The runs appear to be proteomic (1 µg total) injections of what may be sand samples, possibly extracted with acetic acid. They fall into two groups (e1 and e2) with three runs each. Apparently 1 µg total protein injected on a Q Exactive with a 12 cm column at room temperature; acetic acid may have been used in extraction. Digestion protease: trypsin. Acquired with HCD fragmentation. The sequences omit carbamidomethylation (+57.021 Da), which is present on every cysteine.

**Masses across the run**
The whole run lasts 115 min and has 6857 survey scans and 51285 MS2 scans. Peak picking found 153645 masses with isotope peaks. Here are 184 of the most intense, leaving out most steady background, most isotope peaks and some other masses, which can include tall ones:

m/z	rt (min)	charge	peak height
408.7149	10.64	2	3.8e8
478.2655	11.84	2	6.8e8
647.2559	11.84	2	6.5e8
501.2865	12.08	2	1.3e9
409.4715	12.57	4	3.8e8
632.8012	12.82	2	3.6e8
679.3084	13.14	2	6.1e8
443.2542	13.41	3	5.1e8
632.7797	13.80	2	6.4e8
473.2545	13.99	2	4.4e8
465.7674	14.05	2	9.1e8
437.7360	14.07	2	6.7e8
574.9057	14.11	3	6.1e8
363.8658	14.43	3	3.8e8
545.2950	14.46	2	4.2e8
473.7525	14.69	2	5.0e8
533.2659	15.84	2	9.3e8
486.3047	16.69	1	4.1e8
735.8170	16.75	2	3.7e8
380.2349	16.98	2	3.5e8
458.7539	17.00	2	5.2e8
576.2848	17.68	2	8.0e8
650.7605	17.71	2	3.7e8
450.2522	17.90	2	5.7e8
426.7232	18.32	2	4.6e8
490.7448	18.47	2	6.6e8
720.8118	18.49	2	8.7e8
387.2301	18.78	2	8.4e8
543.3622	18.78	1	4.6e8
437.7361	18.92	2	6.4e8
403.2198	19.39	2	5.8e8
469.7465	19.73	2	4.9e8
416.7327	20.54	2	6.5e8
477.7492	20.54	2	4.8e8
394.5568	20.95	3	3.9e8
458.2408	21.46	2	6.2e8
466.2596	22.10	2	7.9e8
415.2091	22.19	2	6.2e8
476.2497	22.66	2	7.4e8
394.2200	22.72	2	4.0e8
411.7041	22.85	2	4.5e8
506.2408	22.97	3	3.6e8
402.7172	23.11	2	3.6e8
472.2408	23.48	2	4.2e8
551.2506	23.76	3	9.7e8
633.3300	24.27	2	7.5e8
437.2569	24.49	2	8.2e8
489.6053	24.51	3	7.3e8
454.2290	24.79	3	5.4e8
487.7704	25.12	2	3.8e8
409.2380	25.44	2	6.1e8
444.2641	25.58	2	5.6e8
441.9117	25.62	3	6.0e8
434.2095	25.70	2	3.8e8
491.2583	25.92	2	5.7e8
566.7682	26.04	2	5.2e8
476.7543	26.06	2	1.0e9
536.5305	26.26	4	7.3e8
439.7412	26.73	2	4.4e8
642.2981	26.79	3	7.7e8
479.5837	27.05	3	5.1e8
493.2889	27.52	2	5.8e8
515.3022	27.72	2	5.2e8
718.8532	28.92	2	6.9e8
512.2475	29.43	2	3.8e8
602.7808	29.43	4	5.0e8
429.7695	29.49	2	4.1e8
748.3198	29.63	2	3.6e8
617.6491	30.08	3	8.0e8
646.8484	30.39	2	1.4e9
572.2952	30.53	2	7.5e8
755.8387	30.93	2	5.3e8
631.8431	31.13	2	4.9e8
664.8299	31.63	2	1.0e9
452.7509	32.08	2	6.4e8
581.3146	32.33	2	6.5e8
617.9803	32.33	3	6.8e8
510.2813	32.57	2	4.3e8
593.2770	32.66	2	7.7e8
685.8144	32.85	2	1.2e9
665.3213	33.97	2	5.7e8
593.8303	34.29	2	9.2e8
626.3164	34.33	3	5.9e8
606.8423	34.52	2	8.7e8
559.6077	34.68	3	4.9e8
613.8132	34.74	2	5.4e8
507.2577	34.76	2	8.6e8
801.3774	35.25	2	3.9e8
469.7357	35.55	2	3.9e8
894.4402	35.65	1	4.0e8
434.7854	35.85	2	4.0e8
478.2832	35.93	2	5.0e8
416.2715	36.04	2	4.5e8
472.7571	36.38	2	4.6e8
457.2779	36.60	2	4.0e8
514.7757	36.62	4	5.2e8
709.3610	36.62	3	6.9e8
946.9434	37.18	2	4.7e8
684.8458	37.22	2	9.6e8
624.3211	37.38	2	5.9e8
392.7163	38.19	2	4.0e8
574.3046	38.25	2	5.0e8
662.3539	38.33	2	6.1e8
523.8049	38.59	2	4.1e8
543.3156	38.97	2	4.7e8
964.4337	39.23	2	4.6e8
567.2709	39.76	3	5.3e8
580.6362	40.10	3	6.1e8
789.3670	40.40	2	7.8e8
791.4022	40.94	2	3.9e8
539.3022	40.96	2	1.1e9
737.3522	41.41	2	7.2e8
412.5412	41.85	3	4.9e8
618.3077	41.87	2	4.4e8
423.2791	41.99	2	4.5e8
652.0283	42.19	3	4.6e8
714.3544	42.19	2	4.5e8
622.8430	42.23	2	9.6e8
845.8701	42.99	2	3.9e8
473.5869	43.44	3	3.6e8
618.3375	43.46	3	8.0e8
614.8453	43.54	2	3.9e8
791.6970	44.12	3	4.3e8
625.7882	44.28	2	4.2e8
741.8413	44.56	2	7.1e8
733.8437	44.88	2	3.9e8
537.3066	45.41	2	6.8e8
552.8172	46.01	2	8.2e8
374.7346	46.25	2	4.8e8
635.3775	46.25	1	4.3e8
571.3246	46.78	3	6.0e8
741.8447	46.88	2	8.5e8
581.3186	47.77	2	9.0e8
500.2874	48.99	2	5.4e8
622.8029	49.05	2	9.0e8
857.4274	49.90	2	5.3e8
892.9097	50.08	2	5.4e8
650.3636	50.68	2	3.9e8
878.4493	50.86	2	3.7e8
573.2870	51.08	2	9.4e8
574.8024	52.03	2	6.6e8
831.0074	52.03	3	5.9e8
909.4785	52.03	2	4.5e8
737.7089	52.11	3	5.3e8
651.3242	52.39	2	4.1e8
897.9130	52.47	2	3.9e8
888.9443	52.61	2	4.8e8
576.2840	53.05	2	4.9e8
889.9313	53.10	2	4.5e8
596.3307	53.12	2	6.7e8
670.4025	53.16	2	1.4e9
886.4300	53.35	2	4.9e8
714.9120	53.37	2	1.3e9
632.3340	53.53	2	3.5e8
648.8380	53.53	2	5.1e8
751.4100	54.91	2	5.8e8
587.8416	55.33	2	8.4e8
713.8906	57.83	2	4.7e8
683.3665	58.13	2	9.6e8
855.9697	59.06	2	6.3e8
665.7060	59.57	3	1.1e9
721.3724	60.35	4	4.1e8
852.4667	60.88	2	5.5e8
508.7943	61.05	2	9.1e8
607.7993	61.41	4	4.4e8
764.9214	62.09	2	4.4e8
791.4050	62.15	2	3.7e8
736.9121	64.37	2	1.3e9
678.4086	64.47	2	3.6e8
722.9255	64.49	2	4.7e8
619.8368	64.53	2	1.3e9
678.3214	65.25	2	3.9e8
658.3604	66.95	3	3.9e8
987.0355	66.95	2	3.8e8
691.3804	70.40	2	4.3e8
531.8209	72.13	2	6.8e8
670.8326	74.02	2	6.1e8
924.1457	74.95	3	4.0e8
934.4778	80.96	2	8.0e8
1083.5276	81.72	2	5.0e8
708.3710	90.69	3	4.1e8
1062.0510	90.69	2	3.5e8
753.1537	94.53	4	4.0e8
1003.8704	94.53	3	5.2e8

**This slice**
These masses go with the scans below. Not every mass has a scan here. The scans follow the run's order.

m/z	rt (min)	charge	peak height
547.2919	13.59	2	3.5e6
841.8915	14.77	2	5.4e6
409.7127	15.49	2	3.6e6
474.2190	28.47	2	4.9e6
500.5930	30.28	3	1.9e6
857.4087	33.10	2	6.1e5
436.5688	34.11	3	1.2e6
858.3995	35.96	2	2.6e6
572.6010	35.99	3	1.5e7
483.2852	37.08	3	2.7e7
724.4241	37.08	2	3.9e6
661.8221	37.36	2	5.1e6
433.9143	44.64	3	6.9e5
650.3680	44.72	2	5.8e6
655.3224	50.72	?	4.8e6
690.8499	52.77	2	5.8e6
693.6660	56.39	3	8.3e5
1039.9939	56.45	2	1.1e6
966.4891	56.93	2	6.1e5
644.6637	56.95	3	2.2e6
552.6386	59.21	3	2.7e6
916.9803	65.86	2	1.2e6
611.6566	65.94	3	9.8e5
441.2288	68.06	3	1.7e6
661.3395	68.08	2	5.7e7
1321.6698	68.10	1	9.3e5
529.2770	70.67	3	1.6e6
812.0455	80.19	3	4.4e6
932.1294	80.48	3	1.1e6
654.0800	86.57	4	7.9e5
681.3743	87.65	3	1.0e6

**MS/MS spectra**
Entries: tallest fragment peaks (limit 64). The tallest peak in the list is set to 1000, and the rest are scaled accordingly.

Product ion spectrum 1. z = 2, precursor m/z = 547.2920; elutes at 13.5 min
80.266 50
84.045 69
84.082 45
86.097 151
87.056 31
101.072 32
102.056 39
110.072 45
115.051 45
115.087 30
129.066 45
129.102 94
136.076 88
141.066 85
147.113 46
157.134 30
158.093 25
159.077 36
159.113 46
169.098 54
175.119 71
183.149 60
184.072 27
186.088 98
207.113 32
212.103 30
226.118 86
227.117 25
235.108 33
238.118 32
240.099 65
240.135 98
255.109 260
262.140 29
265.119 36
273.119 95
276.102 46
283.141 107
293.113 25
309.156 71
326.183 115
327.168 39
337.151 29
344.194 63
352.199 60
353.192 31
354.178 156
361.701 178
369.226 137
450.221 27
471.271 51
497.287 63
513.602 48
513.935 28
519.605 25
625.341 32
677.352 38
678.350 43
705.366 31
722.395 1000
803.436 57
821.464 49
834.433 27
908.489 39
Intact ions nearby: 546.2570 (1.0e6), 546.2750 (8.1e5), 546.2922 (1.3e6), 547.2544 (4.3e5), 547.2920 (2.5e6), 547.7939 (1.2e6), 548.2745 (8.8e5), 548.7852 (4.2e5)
Top candidate: GGASVPQQPPR - 0.99
Interpreted peaks: 84.045 -> immonium Q-NH3, 87.056 -> a2, 101.072 -> immonium Q, 115.051 -> b2, 129.066 -> internal GA, 141.066 -> internal AS-H2O, 158.093 -> a3, 159.077 -> internal AS, 175.119 -> y1, 186.088 -> b3, 226.118 -> internal PQ, 255.109 -> b4-H2O, 273.119 -> b4, 352.199 -> y3-NH3, 354.178 -> b5-H2O, 361.701 -> y6++, 369.226 -> y3, 497.287 -> y4, 625.341 -> y5, 705.366 -> y6-NH3, 722.395 -> y6, 821.464 -> y7, 908.489 -> y8

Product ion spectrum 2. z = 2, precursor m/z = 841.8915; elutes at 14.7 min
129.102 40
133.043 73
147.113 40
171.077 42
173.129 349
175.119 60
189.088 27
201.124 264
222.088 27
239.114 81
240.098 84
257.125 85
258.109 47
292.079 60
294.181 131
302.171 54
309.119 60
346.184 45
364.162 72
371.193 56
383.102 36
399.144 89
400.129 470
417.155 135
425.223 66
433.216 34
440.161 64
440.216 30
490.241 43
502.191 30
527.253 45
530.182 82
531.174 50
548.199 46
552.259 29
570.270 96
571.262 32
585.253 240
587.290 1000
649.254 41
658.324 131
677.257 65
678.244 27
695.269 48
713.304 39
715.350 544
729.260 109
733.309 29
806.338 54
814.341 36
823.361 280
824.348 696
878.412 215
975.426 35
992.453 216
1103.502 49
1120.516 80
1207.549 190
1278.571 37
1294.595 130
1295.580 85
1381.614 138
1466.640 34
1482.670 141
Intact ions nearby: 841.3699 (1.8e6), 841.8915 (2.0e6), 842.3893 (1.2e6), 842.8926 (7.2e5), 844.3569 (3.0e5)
Top candidate: TVTSSSQNYGAPGSGNR - 0.99
Interpreted peaks: 171.077 -> internal TS-H2O, 173.129 -> a2, 175.119 -> y1, 189.088 -> internal TS, 201.124 -> b2, 302.171 -> b3, 346.184 -> y3, 371.193 -> b4-H2O, 433.216 -> y4, 490.241 -> y5, 570.270 -> y6-NH3, 587.290 -> y6, 658.324 -> y7, 715.350 -> y8, 878.412 -> y9, 975.426 -> y10-NH3, 992.453 -> y10, 1120.516 -> y11, 1207.549 -> y12, 1381.614 -> y14, 1482.670 -> y15

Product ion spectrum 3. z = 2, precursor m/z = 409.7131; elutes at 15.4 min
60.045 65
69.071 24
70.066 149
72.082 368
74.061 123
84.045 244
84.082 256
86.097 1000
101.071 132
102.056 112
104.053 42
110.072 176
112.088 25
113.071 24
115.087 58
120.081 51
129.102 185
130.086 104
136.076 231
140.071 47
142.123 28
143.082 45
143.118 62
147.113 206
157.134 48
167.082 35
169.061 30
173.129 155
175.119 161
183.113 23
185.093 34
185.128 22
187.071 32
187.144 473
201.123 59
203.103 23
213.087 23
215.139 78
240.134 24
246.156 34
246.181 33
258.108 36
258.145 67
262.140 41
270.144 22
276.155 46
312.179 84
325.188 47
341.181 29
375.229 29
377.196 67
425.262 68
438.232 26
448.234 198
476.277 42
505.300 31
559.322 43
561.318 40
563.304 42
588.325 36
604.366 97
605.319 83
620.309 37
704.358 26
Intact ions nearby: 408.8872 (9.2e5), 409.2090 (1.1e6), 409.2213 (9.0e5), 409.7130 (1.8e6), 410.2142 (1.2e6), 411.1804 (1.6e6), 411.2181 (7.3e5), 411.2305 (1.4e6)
Top candidate: EGAIAMAR - 0.99
Interpreted peaks: 84.045 -> immonium E-H2O, 86.097 -> immonium L/I, 102.056 -> a1, 104.053 -> immonium M, 112.088 -> immonium R-NH3, 169.061 -> b2-H2O, 175.119 -> y1, 187.071 -> b2, 246.156 -> y2, 258.108 -> b3, 377.196 -> y3, 448.234 -> y4, 561.318 -> y5

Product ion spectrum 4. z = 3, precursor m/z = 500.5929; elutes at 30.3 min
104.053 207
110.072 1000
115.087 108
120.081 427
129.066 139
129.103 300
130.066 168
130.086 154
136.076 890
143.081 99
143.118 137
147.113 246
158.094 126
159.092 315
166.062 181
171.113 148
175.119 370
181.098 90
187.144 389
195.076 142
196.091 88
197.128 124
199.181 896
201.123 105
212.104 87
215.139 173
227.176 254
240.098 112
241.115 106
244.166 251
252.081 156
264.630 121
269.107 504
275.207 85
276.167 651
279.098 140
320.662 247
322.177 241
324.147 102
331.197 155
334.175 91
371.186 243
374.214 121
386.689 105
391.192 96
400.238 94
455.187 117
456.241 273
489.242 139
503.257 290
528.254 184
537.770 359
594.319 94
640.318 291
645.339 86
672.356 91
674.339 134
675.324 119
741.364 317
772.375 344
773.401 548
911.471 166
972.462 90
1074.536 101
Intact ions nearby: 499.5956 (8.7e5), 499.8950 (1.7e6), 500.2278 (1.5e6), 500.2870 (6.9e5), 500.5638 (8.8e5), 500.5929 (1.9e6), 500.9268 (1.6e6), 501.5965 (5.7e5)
Top candidate: NPTLYGITHEQAR - 0.99
Interpreted peaks: 110.072 -> immonium H, 136.076 -> immonium Y, 158.094 -> y1-NH3, 175.119 -> y1, 195.076 -> b2-NH3, 212.104 -> b2, 320.662 -> y5++, 334.175 -> internal LYG, 371.186 -> y6++, 374.214 -> y3, 456.241 -> y8++, 503.257 -> y4, 537.770 -> y9++, 594.319 -> y10++, 640.318 -> y5, 741.364 -> y6, 911.471 -> y8, 1074.536 -> y9

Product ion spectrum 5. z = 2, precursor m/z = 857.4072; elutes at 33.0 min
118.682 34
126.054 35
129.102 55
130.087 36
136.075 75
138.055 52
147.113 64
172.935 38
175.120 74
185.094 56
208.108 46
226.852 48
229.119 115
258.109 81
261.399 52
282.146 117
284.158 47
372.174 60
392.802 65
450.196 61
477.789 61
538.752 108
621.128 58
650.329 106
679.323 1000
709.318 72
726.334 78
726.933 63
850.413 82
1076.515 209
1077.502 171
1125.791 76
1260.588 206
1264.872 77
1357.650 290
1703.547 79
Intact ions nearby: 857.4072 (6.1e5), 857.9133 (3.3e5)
Top candidate: VEQPPSPEAEAEFQR - 0.99
Interpreted peaks: 175.120 -> y1, 185.094 -> internal PS, 229.119 -> b2, 258.109 -> internal EQ, 282.146 -> internal PPS, 538.752 -> y9++, 650.329 -> y5, 679.323 -> y12++, 850.413 -> y7, 1076.515 -> y9, 1260.588 -> y11, 1357.650 -> y12

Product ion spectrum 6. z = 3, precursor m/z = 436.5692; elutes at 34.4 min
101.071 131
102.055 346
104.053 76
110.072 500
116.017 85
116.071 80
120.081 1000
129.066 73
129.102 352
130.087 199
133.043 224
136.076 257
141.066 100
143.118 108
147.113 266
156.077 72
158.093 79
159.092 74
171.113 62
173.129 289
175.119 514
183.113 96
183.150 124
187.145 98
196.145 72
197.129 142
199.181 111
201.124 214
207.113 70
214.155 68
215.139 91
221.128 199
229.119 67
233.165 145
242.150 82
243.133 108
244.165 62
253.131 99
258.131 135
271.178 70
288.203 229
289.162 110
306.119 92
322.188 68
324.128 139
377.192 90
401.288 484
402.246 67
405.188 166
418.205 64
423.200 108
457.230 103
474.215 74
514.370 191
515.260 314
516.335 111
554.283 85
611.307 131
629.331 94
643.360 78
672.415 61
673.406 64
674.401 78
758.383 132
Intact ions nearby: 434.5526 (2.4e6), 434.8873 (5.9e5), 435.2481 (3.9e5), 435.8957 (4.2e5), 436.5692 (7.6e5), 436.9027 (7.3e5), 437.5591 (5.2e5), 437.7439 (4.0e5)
Top candidate: EGHVPNCLLLR - 0.99
Interpreted peaks: 102.055 -> a1, 110.072 -> immonium H, 133.043 -> immonium C(cam), 158.093 -> y1-NH3, 175.119 -> y1, 271.178 -> y2-NH3, 288.203 -> y2, 306.119 -> b3-H2O, 324.128 -> b3, 401.288 -> y3, 405.188 -> b4-H2O, 423.200 -> b4, 514.370 -> y4, 674.401 -> y5

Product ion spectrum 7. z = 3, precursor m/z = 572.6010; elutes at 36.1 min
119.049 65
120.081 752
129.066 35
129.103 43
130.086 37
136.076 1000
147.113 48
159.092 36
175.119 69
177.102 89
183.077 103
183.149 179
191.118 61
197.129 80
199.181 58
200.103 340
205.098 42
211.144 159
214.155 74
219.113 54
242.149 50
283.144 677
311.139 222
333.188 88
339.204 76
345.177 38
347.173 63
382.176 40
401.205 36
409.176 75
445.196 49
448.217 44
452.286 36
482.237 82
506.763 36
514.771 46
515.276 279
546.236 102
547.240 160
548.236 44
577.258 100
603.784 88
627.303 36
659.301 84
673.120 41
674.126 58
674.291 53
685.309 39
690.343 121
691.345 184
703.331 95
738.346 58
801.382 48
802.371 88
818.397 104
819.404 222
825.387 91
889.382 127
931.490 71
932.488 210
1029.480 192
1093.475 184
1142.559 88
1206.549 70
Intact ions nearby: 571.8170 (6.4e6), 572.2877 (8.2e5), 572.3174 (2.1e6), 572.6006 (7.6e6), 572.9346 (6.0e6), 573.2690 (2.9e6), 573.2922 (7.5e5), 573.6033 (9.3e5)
Top candidate: YFAQIGFSQQHM[+15.9949]DK - 0.99
Interpreted peaks: 120.081 -> immonium F, 129.103 -> y1-H2O, 130.086 -> y1-NH3, 136.076 -> immonium Y, 147.113 -> y1, 177.102 -> internal GF-CO, 191.118 -> internal FA-CO, 200.103 -> internal AQ, 205.098 -> internal GF, 214.155 -> internal QI-CO, 219.113 -> internal FA, 242.149 -> internal QI, 283.144 -> a2, 311.139 -> b2, 345.177 -> y3-CH4SO, 347.173 -> internal FAQ, 382.176 -> b3, 409.176 -> y3, 445.196 -> y7++, 482.237 -> y4-CH4SO, 546.236 -> y4, 547.240 -> y9++, 603.784 -> y10++, 659.301 -> y11-NH3++, 674.291 -> y5, 703.331 -> y12++, 825.387 -> y7-CH4SO, 889.382 -> y7, 1029.480 -> y9-CH4SO, 1093.475 -> y9, 1142.559 -> y10-CH4SO, 1206.549 -> y10
Apparently also in the isolation window: LPLQIEDASR (2+, m/z 571.32): 175.119 -> y1, 211.144 -> b2, 333.188 -> y3, 448.217 -> y4, 452.286 -> b4, 577.258 -> y5, 690.343 -> y6, 818.397 -> y7, 931.490 -> y8

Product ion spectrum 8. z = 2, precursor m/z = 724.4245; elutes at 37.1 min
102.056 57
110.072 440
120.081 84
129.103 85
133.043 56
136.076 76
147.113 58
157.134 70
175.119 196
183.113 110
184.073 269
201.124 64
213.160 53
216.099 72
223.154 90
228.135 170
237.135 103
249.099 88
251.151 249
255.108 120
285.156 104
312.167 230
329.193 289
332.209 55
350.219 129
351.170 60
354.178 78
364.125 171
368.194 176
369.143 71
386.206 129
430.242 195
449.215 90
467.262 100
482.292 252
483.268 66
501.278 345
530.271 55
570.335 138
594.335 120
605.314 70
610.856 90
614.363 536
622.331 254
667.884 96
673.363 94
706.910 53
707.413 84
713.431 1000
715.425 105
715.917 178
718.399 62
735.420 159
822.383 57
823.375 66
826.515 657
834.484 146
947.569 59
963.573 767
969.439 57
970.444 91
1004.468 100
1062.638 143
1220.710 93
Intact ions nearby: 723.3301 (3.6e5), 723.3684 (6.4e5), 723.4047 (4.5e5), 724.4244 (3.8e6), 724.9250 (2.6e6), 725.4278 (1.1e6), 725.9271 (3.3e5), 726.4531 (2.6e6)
Top candidate: LNGTVHLVIATPGR - 0.99
Interpreted peaks: 110.072 -> immonium H, 175.119 -> y1, 183.113 -> internal TV-H2O, 201.124 -> internal TV, 213.160 -> internal LV, 223.154 -> internal HL-CO, 228.135 -> b2, 237.135 -> internal VH, 251.151 -> internal HL, 285.156 -> b3, 312.167 -> y3-NH3, 329.193 -> y3, 350.219 -> internal VHL, 368.194 -> b4-H2O, 386.206 -> b4, 430.242 -> y4, 467.262 -> b5-H2O, 482.292 -> y9++, 483.268 -> y5-H2O, 501.278 -> y5, 594.335 -> a6, 610.856 -> y12++, 614.363 -> y6, 622.331 -> b6, 667.884 -> y13++, 713.431 -> y7, 715.425 -> parent-H2O++, 735.420 -> b7, 826.515 -> y8, 834.484 -> b8, 947.569 -> b9, 963.573 -> y9, 1062.638 -> y10, 1220.710 -> y12

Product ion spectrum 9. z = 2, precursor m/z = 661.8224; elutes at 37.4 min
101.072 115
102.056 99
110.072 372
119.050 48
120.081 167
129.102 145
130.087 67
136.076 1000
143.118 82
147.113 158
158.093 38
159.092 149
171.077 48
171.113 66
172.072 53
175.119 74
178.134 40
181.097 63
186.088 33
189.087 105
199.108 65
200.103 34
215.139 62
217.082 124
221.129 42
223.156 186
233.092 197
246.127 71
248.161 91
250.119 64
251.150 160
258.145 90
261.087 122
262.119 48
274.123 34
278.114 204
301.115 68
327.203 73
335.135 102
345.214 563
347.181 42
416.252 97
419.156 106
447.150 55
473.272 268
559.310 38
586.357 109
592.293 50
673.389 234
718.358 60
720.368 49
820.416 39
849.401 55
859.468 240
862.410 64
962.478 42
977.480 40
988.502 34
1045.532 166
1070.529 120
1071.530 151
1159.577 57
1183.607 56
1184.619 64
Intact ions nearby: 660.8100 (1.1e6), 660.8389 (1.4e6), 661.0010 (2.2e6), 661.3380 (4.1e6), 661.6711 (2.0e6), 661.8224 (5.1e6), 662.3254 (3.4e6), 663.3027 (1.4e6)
Top candidate: YNGEWSIGAPTK - 0.99
Interpreted peaks: 102.056 -> immonium E, 129.102 -> y1-H2O, 130.087 -> y1-NH3, 136.076 -> immonium Y, 143.118 -> internal IG-CO, 147.113 -> y1, 159.092 -> immonium W, 171.113 -> internal IG, 172.072 -> internal NG, 181.097 -> internal PT-H2O, 199.108 -> internal PT, 248.161 -> y2, 250.119 -> a2, 258.145 -> internal SIG, 261.087 -> b2-NH3, 278.114 -> b2, 301.115 -> internal NGE, 327.203 -> y3-H2O, 335.135 -> b3, 345.214 -> y3, 416.252 -> y4, 447.150 -> b4-NH3, 473.272 -> y5, 586.357 -> y6, 673.389 -> y7, 859.468 -> y8, 988.502 -> y9, 1045.532 -> y10, 1159.577 -> y11
Apparently also in the isolation window: KSEITFNAQLEQSTEQK (3+, m/z 661.00): 559.310 -> b5, 592.293 -> y5, 820.416 -> b7, 849.401 -> y7, 962.478 -> y8

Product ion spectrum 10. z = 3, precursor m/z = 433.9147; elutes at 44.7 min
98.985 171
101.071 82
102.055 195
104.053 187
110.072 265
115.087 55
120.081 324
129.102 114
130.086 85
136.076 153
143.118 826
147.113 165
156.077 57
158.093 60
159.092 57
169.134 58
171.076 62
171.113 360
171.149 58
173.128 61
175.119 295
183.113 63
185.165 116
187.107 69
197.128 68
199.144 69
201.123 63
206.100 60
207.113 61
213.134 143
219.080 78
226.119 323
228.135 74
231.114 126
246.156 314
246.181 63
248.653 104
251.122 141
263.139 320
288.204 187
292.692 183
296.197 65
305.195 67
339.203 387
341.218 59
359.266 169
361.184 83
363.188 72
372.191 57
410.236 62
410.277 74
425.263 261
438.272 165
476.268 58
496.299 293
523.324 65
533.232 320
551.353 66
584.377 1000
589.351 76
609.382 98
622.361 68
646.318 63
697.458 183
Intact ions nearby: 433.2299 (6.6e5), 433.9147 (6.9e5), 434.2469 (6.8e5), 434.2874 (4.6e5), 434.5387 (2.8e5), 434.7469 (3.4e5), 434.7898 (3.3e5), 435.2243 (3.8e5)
Top candidate: LVQSLLIGDDAR - 0.90
Interpreted peaks: 101.071 -> immonium Q, 158.093 -> y1-NH3, 175.119 -> y1, 185.165 -> a2, 246.156 -> y2, 341.218 -> b3, 361.184 -> y3, 410.236 -> b4-H2O, 523.324 -> b5-H2O, 533.232 -> y5, 646.318 -> y6

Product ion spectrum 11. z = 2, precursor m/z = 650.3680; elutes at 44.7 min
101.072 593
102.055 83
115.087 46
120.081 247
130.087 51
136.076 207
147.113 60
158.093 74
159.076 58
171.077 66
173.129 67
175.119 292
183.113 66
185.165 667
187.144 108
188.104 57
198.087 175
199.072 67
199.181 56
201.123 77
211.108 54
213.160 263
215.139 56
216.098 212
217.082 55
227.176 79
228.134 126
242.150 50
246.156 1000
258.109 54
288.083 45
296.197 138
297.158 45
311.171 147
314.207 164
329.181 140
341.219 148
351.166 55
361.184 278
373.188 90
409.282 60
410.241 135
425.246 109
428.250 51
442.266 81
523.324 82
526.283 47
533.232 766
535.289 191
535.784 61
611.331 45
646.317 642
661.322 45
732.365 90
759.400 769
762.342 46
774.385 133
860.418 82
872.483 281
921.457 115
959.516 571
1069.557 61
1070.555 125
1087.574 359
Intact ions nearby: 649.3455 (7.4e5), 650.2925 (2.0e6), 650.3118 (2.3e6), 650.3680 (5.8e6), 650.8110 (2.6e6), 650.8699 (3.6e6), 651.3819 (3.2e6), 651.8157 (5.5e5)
The same neutral mass as scan 10, in a different charge state and at about the same time. The peaks in common include that scan's b3, y1, y2, y3, y5 and y6.
Top candidate: LVQSLLIGDDAR - 0.99
Interpreted peaks: 101.072 -> immonium Q, 158.093 -> y1-NH3, 173.129 -> internal SL-CO, 175.119 -> y1, 183.113 -> internal SL-H2O, 185.165 -> a2, 188.104 -> internal QS-CO, 198.087 -> internal QS-H2O, 199.181 -> internal LL-CO, 201.123 -> internal SL, 213.160 -> b2, 216.098 -> internal QS, 227.176 -> internal LL, 228.134 -> internal VQ, 246.156 -> y2, 288.083 -> internal GDD, 296.197 -> internal SLL-H2O, 311.171 -> internal QSL-H2O, 314.207 -> internal SLL, 329.181 -> internal QSL, 341.219 -> b3, 361.184 -> y3, 410.241 -> b4-H2O, 428.250 -> b4, 442.266 -> internal QSLL, 523.324 -> b5-H2O, 533.232 -> y5, 535.289 -> y10-H2O++, 535.784 -> y10-NH3++, 646.317 -> y6, 759.400 -> y7, 872.483 -> y8, 959.516 -> y9, 1069.557 -> y10-H2O, 1070.555 -> y10-NH3, 1087.574 -> y10

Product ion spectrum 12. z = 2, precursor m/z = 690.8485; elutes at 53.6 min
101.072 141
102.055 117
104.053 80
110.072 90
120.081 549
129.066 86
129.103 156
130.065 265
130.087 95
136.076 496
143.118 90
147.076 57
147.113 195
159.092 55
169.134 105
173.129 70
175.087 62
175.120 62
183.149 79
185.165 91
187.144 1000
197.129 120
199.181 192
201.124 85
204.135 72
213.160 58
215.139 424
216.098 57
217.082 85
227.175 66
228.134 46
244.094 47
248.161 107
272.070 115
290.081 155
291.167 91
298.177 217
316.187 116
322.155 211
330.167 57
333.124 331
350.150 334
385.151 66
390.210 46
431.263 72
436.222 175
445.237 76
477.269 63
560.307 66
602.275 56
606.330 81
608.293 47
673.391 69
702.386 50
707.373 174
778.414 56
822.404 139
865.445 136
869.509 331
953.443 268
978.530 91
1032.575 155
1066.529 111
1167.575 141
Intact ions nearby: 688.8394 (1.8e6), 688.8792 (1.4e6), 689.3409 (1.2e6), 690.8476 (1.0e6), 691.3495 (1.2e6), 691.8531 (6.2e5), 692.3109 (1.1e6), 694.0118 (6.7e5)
Top candidate: ECIISGMLSVSGK - 0.90
Interpreted peaks: 102.055 -> a1, 104.053 -> immonium M, 129.103 -> y1-H2O, 130.087 -> y1-NH3, 147.113 -> y1, 204.135 -> y2, 272.070 -> b2-H2O, 290.081 -> b2, 291.167 -> y3, 385.151 -> b3-H2O, 477.269 -> y5, 778.414 -> y8, 865.445 -> y9, 978.530 -> y10

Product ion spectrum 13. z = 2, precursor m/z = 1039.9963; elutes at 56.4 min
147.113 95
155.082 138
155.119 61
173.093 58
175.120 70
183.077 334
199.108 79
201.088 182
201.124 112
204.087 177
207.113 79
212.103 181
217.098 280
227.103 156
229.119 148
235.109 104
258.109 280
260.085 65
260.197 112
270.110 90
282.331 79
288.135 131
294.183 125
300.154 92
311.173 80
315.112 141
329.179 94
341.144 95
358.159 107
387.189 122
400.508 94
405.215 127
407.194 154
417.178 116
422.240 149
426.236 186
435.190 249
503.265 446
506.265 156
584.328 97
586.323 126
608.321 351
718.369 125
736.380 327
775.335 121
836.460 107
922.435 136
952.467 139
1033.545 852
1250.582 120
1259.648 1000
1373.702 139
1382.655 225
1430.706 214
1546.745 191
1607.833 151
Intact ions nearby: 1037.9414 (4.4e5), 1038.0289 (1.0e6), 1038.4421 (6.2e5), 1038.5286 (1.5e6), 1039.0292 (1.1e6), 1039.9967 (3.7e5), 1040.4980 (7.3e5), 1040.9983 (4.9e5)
Top candidate: FSAEVDGNPEPTVQWQFK - 0.99
Interpreted peaks: 147.113 -> y1, 173.093 -> internal AE-CO, 183.077 -> internal AE-H2O, 199.108 -> internal PT, 201.088 -> internal AE, 201.124 -> internal TV, 207.113 -> a2, 212.103 -> internal NP, 217.098 -> b2-H2O, 227.103 -> internal PE, 229.119 -> internal EV, 235.109 -> b2, 288.135 -> b3-H2O, 294.183 -> y2, 300.154 -> internal AEV, 341.144 -> internal NPE, 387.189 -> internal SAEV, 405.215 -> y3-NH3, 407.194 -> a4, 417.178 -> b4-H2O, 422.240 -> y3, 426.236 -> internal PTVQ, 435.190 -> b4, 608.321 -> y4, 736.380 -> y5, 1033.545 -> y8, 1259.648 -> y10, 1373.702 -> y11, 1430.706 -> y12

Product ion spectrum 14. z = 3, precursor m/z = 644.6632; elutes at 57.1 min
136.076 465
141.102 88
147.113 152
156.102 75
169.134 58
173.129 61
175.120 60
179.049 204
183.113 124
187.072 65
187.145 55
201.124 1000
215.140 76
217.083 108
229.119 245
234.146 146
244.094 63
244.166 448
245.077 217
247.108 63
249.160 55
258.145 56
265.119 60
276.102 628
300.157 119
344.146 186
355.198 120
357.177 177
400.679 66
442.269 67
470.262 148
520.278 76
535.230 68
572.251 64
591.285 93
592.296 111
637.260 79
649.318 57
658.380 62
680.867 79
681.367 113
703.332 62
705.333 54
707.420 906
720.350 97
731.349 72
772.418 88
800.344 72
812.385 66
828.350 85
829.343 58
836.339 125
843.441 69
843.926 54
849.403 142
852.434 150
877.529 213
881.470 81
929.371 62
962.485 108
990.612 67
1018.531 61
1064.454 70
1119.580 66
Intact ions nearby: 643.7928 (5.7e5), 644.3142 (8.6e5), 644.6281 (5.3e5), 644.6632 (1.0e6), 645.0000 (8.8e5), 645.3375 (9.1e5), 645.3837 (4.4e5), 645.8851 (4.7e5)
Top candidate: DIDEVLQTHTVFSNVSK - 0.99
Interpreted peaks: 147.113 -> y1, 201.124 -> a2, 229.119 -> b2, 234.146 -> y2, 344.146 -> b3, 442.269 -> internal VLQT, 470.262 -> internal EVLQ, 572.251 -> b5, 680.867 -> y12++, 681.367 -> y6, 843.441 -> y15-H2O++, 843.926 -> y15-NH3++, 852.434 -> y15++, 881.470 -> y8, 1018.531 -> y9, 1119.580 -> y10

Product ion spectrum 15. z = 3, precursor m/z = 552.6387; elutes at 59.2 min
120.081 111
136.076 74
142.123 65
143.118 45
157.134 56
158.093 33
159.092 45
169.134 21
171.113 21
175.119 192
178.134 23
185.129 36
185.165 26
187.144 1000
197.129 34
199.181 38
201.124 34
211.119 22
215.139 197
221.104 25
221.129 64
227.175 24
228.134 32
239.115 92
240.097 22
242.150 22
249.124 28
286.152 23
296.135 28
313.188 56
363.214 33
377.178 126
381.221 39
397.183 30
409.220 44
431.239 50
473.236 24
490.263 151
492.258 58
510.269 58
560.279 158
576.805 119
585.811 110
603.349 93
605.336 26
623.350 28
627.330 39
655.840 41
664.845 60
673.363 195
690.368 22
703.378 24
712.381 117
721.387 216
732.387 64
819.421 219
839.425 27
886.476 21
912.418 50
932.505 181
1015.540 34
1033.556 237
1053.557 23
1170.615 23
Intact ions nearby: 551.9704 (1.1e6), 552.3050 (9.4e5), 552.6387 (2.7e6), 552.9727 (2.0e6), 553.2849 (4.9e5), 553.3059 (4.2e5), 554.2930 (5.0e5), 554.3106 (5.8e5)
Top candidate: TILGTHTLSEILSDR - 0.99
Interpreted peaks: 143.118 -> internal LG-CO, 158.093 -> y1-NH3, 171.113 -> internal LG, 175.119 -> y1, 187.144 -> a2, 197.129 -> b2-H2O, 199.181 -> internal IL-CO, 201.124 -> internal LS, 211.119 -> internal TH-CO, 215.139 -> b2, 221.104 -> internal TH-H2O, 227.175 -> internal IL, 239.115 -> internal TH, 296.135 -> internal GTH, 377.178 -> y3, 397.183 -> internal GTHT, 409.220 -> internal LGTH, 473.236 -> y4-NH3, 490.263 -> y4, 576.805 -> y10-H2O++, 585.811 -> y10++, 603.349 -> y5, 605.336 -> b6-H2O, 623.350 -> b6, 627.330 -> y11-H2O++, 655.840 -> y12-H2O++, 664.845 -> y12++, 712.381 -> y13-H2O++, 721.387 -> y13++, 732.387 -> y6, 819.421 -> y7, 932.505 -> y8, 1015.540 -> y9-H2O, 1033.556 -> y9, 1053.557 -> b10, 1170.615 -> y10

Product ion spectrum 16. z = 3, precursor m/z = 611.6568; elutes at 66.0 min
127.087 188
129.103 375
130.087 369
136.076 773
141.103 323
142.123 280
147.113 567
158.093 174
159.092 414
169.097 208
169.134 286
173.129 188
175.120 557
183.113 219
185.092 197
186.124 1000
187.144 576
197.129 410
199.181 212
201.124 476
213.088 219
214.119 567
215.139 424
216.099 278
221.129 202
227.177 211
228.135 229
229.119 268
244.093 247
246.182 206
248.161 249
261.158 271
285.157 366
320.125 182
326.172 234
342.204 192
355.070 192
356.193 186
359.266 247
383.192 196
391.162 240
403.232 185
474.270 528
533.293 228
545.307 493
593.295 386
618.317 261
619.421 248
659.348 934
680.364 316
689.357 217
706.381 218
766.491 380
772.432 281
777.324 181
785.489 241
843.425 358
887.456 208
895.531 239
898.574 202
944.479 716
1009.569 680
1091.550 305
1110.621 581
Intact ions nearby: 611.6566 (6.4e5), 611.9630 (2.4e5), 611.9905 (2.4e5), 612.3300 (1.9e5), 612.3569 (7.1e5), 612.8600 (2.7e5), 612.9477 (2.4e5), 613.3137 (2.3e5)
Top candidate: NVAALTATFGDLNAAVER - 0.99
Interpreted peaks: 158.093 -> y1-NH3, 175.120 -> y1, 186.124 -> a2, 214.119 -> b2, 285.157 -> b3, 320.125 -> internal FGD, 356.193 -> b4, 403.232 -> y3, 474.270 -> y4, 545.307 -> y5, 659.348 -> y6, 772.432 -> y7, 887.456 -> y8, 944.479 -> y9, 1091.550 -> y10

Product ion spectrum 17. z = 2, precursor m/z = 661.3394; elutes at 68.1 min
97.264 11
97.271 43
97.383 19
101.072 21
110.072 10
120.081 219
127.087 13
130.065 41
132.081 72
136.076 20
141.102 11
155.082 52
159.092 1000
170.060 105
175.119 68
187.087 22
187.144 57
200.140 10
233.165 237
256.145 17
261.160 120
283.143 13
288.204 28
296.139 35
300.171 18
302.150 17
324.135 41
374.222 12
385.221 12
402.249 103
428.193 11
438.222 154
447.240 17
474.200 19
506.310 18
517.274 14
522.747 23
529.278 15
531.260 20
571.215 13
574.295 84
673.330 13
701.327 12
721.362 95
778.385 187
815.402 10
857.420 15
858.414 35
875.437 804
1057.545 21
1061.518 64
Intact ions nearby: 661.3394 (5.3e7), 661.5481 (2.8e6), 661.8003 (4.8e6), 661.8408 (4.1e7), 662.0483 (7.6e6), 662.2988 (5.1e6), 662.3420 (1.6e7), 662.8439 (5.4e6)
Top candidate: FLWPGFGDNIR - 0.99
Interpreted peaks: 120.081 -> immonium F, 127.087 -> internal PG-CO, 155.082 -> internal PG, 159.092 -> immonium W, 175.119 -> y1, 233.165 -> a2, 261.160 -> b2, 288.204 -> y2, 300.171 -> internal LW, 302.150 -> internal PGF, 385.221 -> y3-NH3, 402.249 -> y3, 438.222 -> y8++, 447.240 -> b3, 474.200 -> internal PGFGD, 517.274 -> y4, 522.747 -> y9-NH3++, 531.260 -> y9++, 574.295 -> y5, 721.362 -> y6, 778.385 -> y7, 857.420 -> y8-H2O, 858.414 -> y8-NH3, 875.437 -> y8, 1061.518 -> y9

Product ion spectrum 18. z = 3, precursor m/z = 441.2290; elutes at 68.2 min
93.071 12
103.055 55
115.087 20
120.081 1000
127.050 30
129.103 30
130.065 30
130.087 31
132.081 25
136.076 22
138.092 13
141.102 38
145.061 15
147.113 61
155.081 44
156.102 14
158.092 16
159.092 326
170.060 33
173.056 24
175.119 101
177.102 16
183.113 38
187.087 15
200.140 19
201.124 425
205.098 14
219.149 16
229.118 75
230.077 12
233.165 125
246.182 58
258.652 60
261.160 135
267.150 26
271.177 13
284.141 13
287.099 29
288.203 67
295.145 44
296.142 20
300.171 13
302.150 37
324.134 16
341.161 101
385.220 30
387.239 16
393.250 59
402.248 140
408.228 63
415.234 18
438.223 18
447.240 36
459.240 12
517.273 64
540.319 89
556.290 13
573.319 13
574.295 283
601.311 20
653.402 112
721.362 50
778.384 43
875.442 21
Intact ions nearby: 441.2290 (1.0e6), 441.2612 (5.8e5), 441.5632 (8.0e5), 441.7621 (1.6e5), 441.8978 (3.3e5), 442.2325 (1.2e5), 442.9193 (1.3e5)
The same neutral mass as scan 17, at another charge and at about the same time. Recurring here: scan 17's y2, y3, y4, y5, y6, y7, y8 and y8++.
Top candidate: FLWPGFGDNIR - 0.99
Interpreted peaks: 120.081 -> immonium F, 145.061 -> internal GD-CO, 155.081 -> internal PG, 158.092 -> y1-NH3, 159.092 -> immonium W, 173.056 -> internal GD, 175.119 -> y1, 177.102 -> internal GF-CO, 205.098 -> internal GF, 230.077 -> internal DN, 233.165 -> a2, 261.160 -> b2, 271.177 -> y2-NH3, 284.141 -> internal WP, 287.099 -> internal GDN, 288.203 -> y2, 300.171 -> internal LW, 302.150 -> internal PGF, 341.161 -> internal WPG, 385.220 -> y3-NH3, 402.248 -> y3, 438.223 -> y8++, 447.240 -> b3, 517.273 -> y4, 556.290 -> y5-H2O, 573.319 -> a5, 574.295 -> y5, 601.311 -> b5, 721.362 -> y6, 778.384 -> y7, 875.442 -> y8

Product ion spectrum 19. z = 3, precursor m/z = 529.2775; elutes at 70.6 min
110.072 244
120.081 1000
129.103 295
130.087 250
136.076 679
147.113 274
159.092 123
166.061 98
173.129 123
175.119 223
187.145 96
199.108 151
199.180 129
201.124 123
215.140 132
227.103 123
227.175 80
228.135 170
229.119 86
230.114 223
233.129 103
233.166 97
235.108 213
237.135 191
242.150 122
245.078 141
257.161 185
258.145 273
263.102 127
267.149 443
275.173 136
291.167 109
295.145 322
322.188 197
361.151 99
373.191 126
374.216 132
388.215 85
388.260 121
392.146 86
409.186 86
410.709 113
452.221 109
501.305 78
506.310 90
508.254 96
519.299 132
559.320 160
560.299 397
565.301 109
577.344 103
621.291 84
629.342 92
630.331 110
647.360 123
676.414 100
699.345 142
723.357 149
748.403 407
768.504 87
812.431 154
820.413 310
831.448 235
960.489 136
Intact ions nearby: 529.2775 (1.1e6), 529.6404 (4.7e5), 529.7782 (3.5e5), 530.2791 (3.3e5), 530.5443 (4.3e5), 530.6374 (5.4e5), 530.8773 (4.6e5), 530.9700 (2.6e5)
Top candidate: FFLTDNVTQMLQK isolated at M+1 - 0.99
Interpreted peaks: 120.081 -> immonium F, 129.103 -> y1-H2O, 130.087 -> y1-NH3, 147.113 -> y1, 257.161 -> y2-H2O, 258.145 -> y2-NH3, 267.149 -> a2, 275.173 -> y2, 295.145 -> b2, 373.191 -> internal QML, 388.260 -> y3, 519.299 -> y4, 630.331 -> y5-NH3, 647.360 -> y5, 748.403 -> y6

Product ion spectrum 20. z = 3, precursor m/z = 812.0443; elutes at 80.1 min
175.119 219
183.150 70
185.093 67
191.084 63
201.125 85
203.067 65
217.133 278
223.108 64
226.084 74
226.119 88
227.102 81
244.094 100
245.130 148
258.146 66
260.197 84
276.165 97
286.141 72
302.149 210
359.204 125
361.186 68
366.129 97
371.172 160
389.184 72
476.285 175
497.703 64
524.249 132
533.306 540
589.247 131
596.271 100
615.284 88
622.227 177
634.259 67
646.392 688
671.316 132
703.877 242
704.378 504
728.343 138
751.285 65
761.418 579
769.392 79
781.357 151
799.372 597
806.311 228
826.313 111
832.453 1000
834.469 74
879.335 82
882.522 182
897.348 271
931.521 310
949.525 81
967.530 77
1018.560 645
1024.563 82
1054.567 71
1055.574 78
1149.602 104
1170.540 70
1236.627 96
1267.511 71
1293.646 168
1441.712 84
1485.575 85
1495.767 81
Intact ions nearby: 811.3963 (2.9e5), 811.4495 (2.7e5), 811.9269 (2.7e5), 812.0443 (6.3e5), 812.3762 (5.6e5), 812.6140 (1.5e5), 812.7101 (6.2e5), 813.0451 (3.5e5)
Top candidate: unknown

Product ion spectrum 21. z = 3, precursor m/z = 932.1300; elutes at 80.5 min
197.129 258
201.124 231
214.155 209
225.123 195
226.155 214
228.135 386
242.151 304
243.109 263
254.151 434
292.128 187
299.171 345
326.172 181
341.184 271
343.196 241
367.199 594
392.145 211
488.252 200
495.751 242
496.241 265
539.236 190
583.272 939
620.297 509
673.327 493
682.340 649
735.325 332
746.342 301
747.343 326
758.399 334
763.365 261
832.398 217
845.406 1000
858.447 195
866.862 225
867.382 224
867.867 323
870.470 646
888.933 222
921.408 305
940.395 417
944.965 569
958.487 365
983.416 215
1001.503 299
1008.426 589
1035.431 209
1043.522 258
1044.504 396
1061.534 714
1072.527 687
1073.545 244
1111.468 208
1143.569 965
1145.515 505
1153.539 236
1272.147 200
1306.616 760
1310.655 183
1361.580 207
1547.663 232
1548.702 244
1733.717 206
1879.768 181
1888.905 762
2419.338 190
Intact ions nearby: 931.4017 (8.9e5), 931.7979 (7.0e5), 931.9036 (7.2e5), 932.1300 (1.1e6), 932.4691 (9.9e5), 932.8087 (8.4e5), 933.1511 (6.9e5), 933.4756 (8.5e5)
Top candidate: QLTYQELNALANQYANLYVSEGYK isolated at M+1 - 0.80; or QLTYQELNALAN[+0.9840]QYANLYVSEGYK - 0.15
Interpreted peaks for the leading candidate: 214.155 -> a2, 225.123 -> b2-NH3, 228.135 -> internal LN, 242.151 -> b2, 243.109 -> internal NQ, 292.128 -> internal YQ, 299.171 -> internal LNA, 326.172 -> b3-NH3, 343.196 -> b3, 367.199 -> y3, 488.252 -> b4-H2O, 496.241 -> y4, 583.272 -> y5, 682.340 -> y6, 746.342 -> b6-NH3, 747.343 -> b6-NH3 isotope, 763.365 -> b6, 845.406 -> y7, 858.447 -> b7-H2O, 958.487 -> y8, 1043.522 -> b9-H2O, 1044.504 -> b9-NH3, 1061.534 -> b9, 1072.527 -> y9, 1143.569 -> y10, 1306.616 -> y11

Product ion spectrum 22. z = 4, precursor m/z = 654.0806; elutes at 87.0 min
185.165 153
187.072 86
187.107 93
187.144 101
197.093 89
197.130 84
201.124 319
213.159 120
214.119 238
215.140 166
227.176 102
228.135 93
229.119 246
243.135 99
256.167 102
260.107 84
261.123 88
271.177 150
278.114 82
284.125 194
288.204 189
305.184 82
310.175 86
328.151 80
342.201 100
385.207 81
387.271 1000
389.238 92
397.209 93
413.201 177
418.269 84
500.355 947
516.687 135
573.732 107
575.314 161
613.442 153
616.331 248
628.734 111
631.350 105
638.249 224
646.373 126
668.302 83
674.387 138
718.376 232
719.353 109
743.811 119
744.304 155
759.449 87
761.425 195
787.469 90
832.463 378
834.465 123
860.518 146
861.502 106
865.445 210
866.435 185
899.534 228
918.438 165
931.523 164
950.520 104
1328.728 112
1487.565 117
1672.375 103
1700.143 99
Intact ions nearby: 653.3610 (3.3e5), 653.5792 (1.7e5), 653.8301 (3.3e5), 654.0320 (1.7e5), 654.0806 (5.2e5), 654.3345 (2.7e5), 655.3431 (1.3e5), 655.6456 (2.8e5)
Top candidate: no confident match
Part of the spectrum fits: VELAAFPGELVAMQLIEK (3+, m/z 653.36): 229.119 -> b2, 342.201 -> b3, 389.238 -> y3, 631.350 -> b6, 761.425 -> y6, 832.463 -> y7, 931.523 -> y8

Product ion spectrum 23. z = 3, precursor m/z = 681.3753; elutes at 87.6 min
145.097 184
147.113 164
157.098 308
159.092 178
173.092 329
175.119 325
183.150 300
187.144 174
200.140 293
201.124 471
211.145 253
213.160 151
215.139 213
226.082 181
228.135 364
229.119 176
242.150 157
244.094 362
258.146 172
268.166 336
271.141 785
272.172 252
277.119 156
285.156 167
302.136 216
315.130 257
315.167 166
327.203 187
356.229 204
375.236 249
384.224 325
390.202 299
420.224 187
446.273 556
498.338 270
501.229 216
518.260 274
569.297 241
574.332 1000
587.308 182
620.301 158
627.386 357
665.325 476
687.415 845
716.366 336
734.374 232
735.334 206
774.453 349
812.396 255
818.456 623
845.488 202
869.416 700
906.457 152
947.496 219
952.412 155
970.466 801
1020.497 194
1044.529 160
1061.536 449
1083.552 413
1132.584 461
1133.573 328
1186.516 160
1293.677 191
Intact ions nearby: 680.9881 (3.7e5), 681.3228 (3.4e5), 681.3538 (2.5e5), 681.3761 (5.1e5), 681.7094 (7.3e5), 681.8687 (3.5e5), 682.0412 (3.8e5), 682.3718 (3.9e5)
Top candidate: GVNIVLNSLANEMLQASLR - 0.99
Interpreted peaks: 157.098 -> b2, 175.119 -> y1, 271.141 -> b3, 315.167 -> internal LNS, 327.203 -> internal VNI, 356.229 -> a4, 375.236 -> y3, 384.224 -> b4, 446.273 -> y4, 574.332 -> y5, 687.415 -> y6, 818.456 -> y7, 947.496 -> y8, 1061.536 -> y9, 1132.584 -> y10
Apparently also in the isolation window: DQAFWMAYGQAFEIIPR (3+, m/z 681.67): 244.094 -> b2, 272.172 -> y2, 315.130 -> b3, 498.338 -> y4, 627.386 -> y5, 774.453 -> y6, 845.488 -> y7

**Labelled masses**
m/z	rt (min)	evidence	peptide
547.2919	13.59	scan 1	GGASVPQQPPR
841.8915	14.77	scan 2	TVTSSSQNYGAPGSGNR
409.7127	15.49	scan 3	EGAIAMAR
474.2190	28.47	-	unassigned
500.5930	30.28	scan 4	NPTLYGITHEQAR
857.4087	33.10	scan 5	VEQPPSPEAEAEFQR
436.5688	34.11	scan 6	EGHVPNCLLLR
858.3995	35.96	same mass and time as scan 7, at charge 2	YFAQIGFSQQHM[+15.9949]DK
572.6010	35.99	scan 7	YFAQIGFSQQHM[+15.9949]DK
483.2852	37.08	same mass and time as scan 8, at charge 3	LNGTVHLVIATPGR
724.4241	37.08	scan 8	LNGTVHLVIATPGR
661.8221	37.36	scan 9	YNGEWSIGAPTK
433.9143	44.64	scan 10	LVQSLLIGDDAR
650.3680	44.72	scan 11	LVQSLLIGDDAR
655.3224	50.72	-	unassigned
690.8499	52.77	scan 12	ECIISGMLSVSGK
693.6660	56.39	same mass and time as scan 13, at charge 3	FSAEVDGNPEPTVQWQFK
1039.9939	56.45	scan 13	FSAEVDGNPEPTVQWQFK
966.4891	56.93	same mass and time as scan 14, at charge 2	DIDEVLQTHTVFSNVSK
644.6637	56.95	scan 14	DIDEVLQTHTVFSNVSK
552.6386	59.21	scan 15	TILGTHTLSEILSDR
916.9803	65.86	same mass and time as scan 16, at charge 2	NVAALTATFGDLNAAVER
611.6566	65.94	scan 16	NVAALTATFGDLNAAVER
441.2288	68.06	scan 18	FLWPGFGDNIR
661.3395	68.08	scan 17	FLWPGFGDNIR
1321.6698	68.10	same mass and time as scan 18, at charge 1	FLWPGFGDNIR
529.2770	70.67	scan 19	FFLTDNVTQMLQK isolated at M+1
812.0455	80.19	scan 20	unassigned
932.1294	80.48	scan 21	QLTYQELNALANQYANLYVSEGYK isolated at M+1 (uncertain)
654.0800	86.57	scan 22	unassigned
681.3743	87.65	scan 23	GVNIVLNSLANEMLQASLR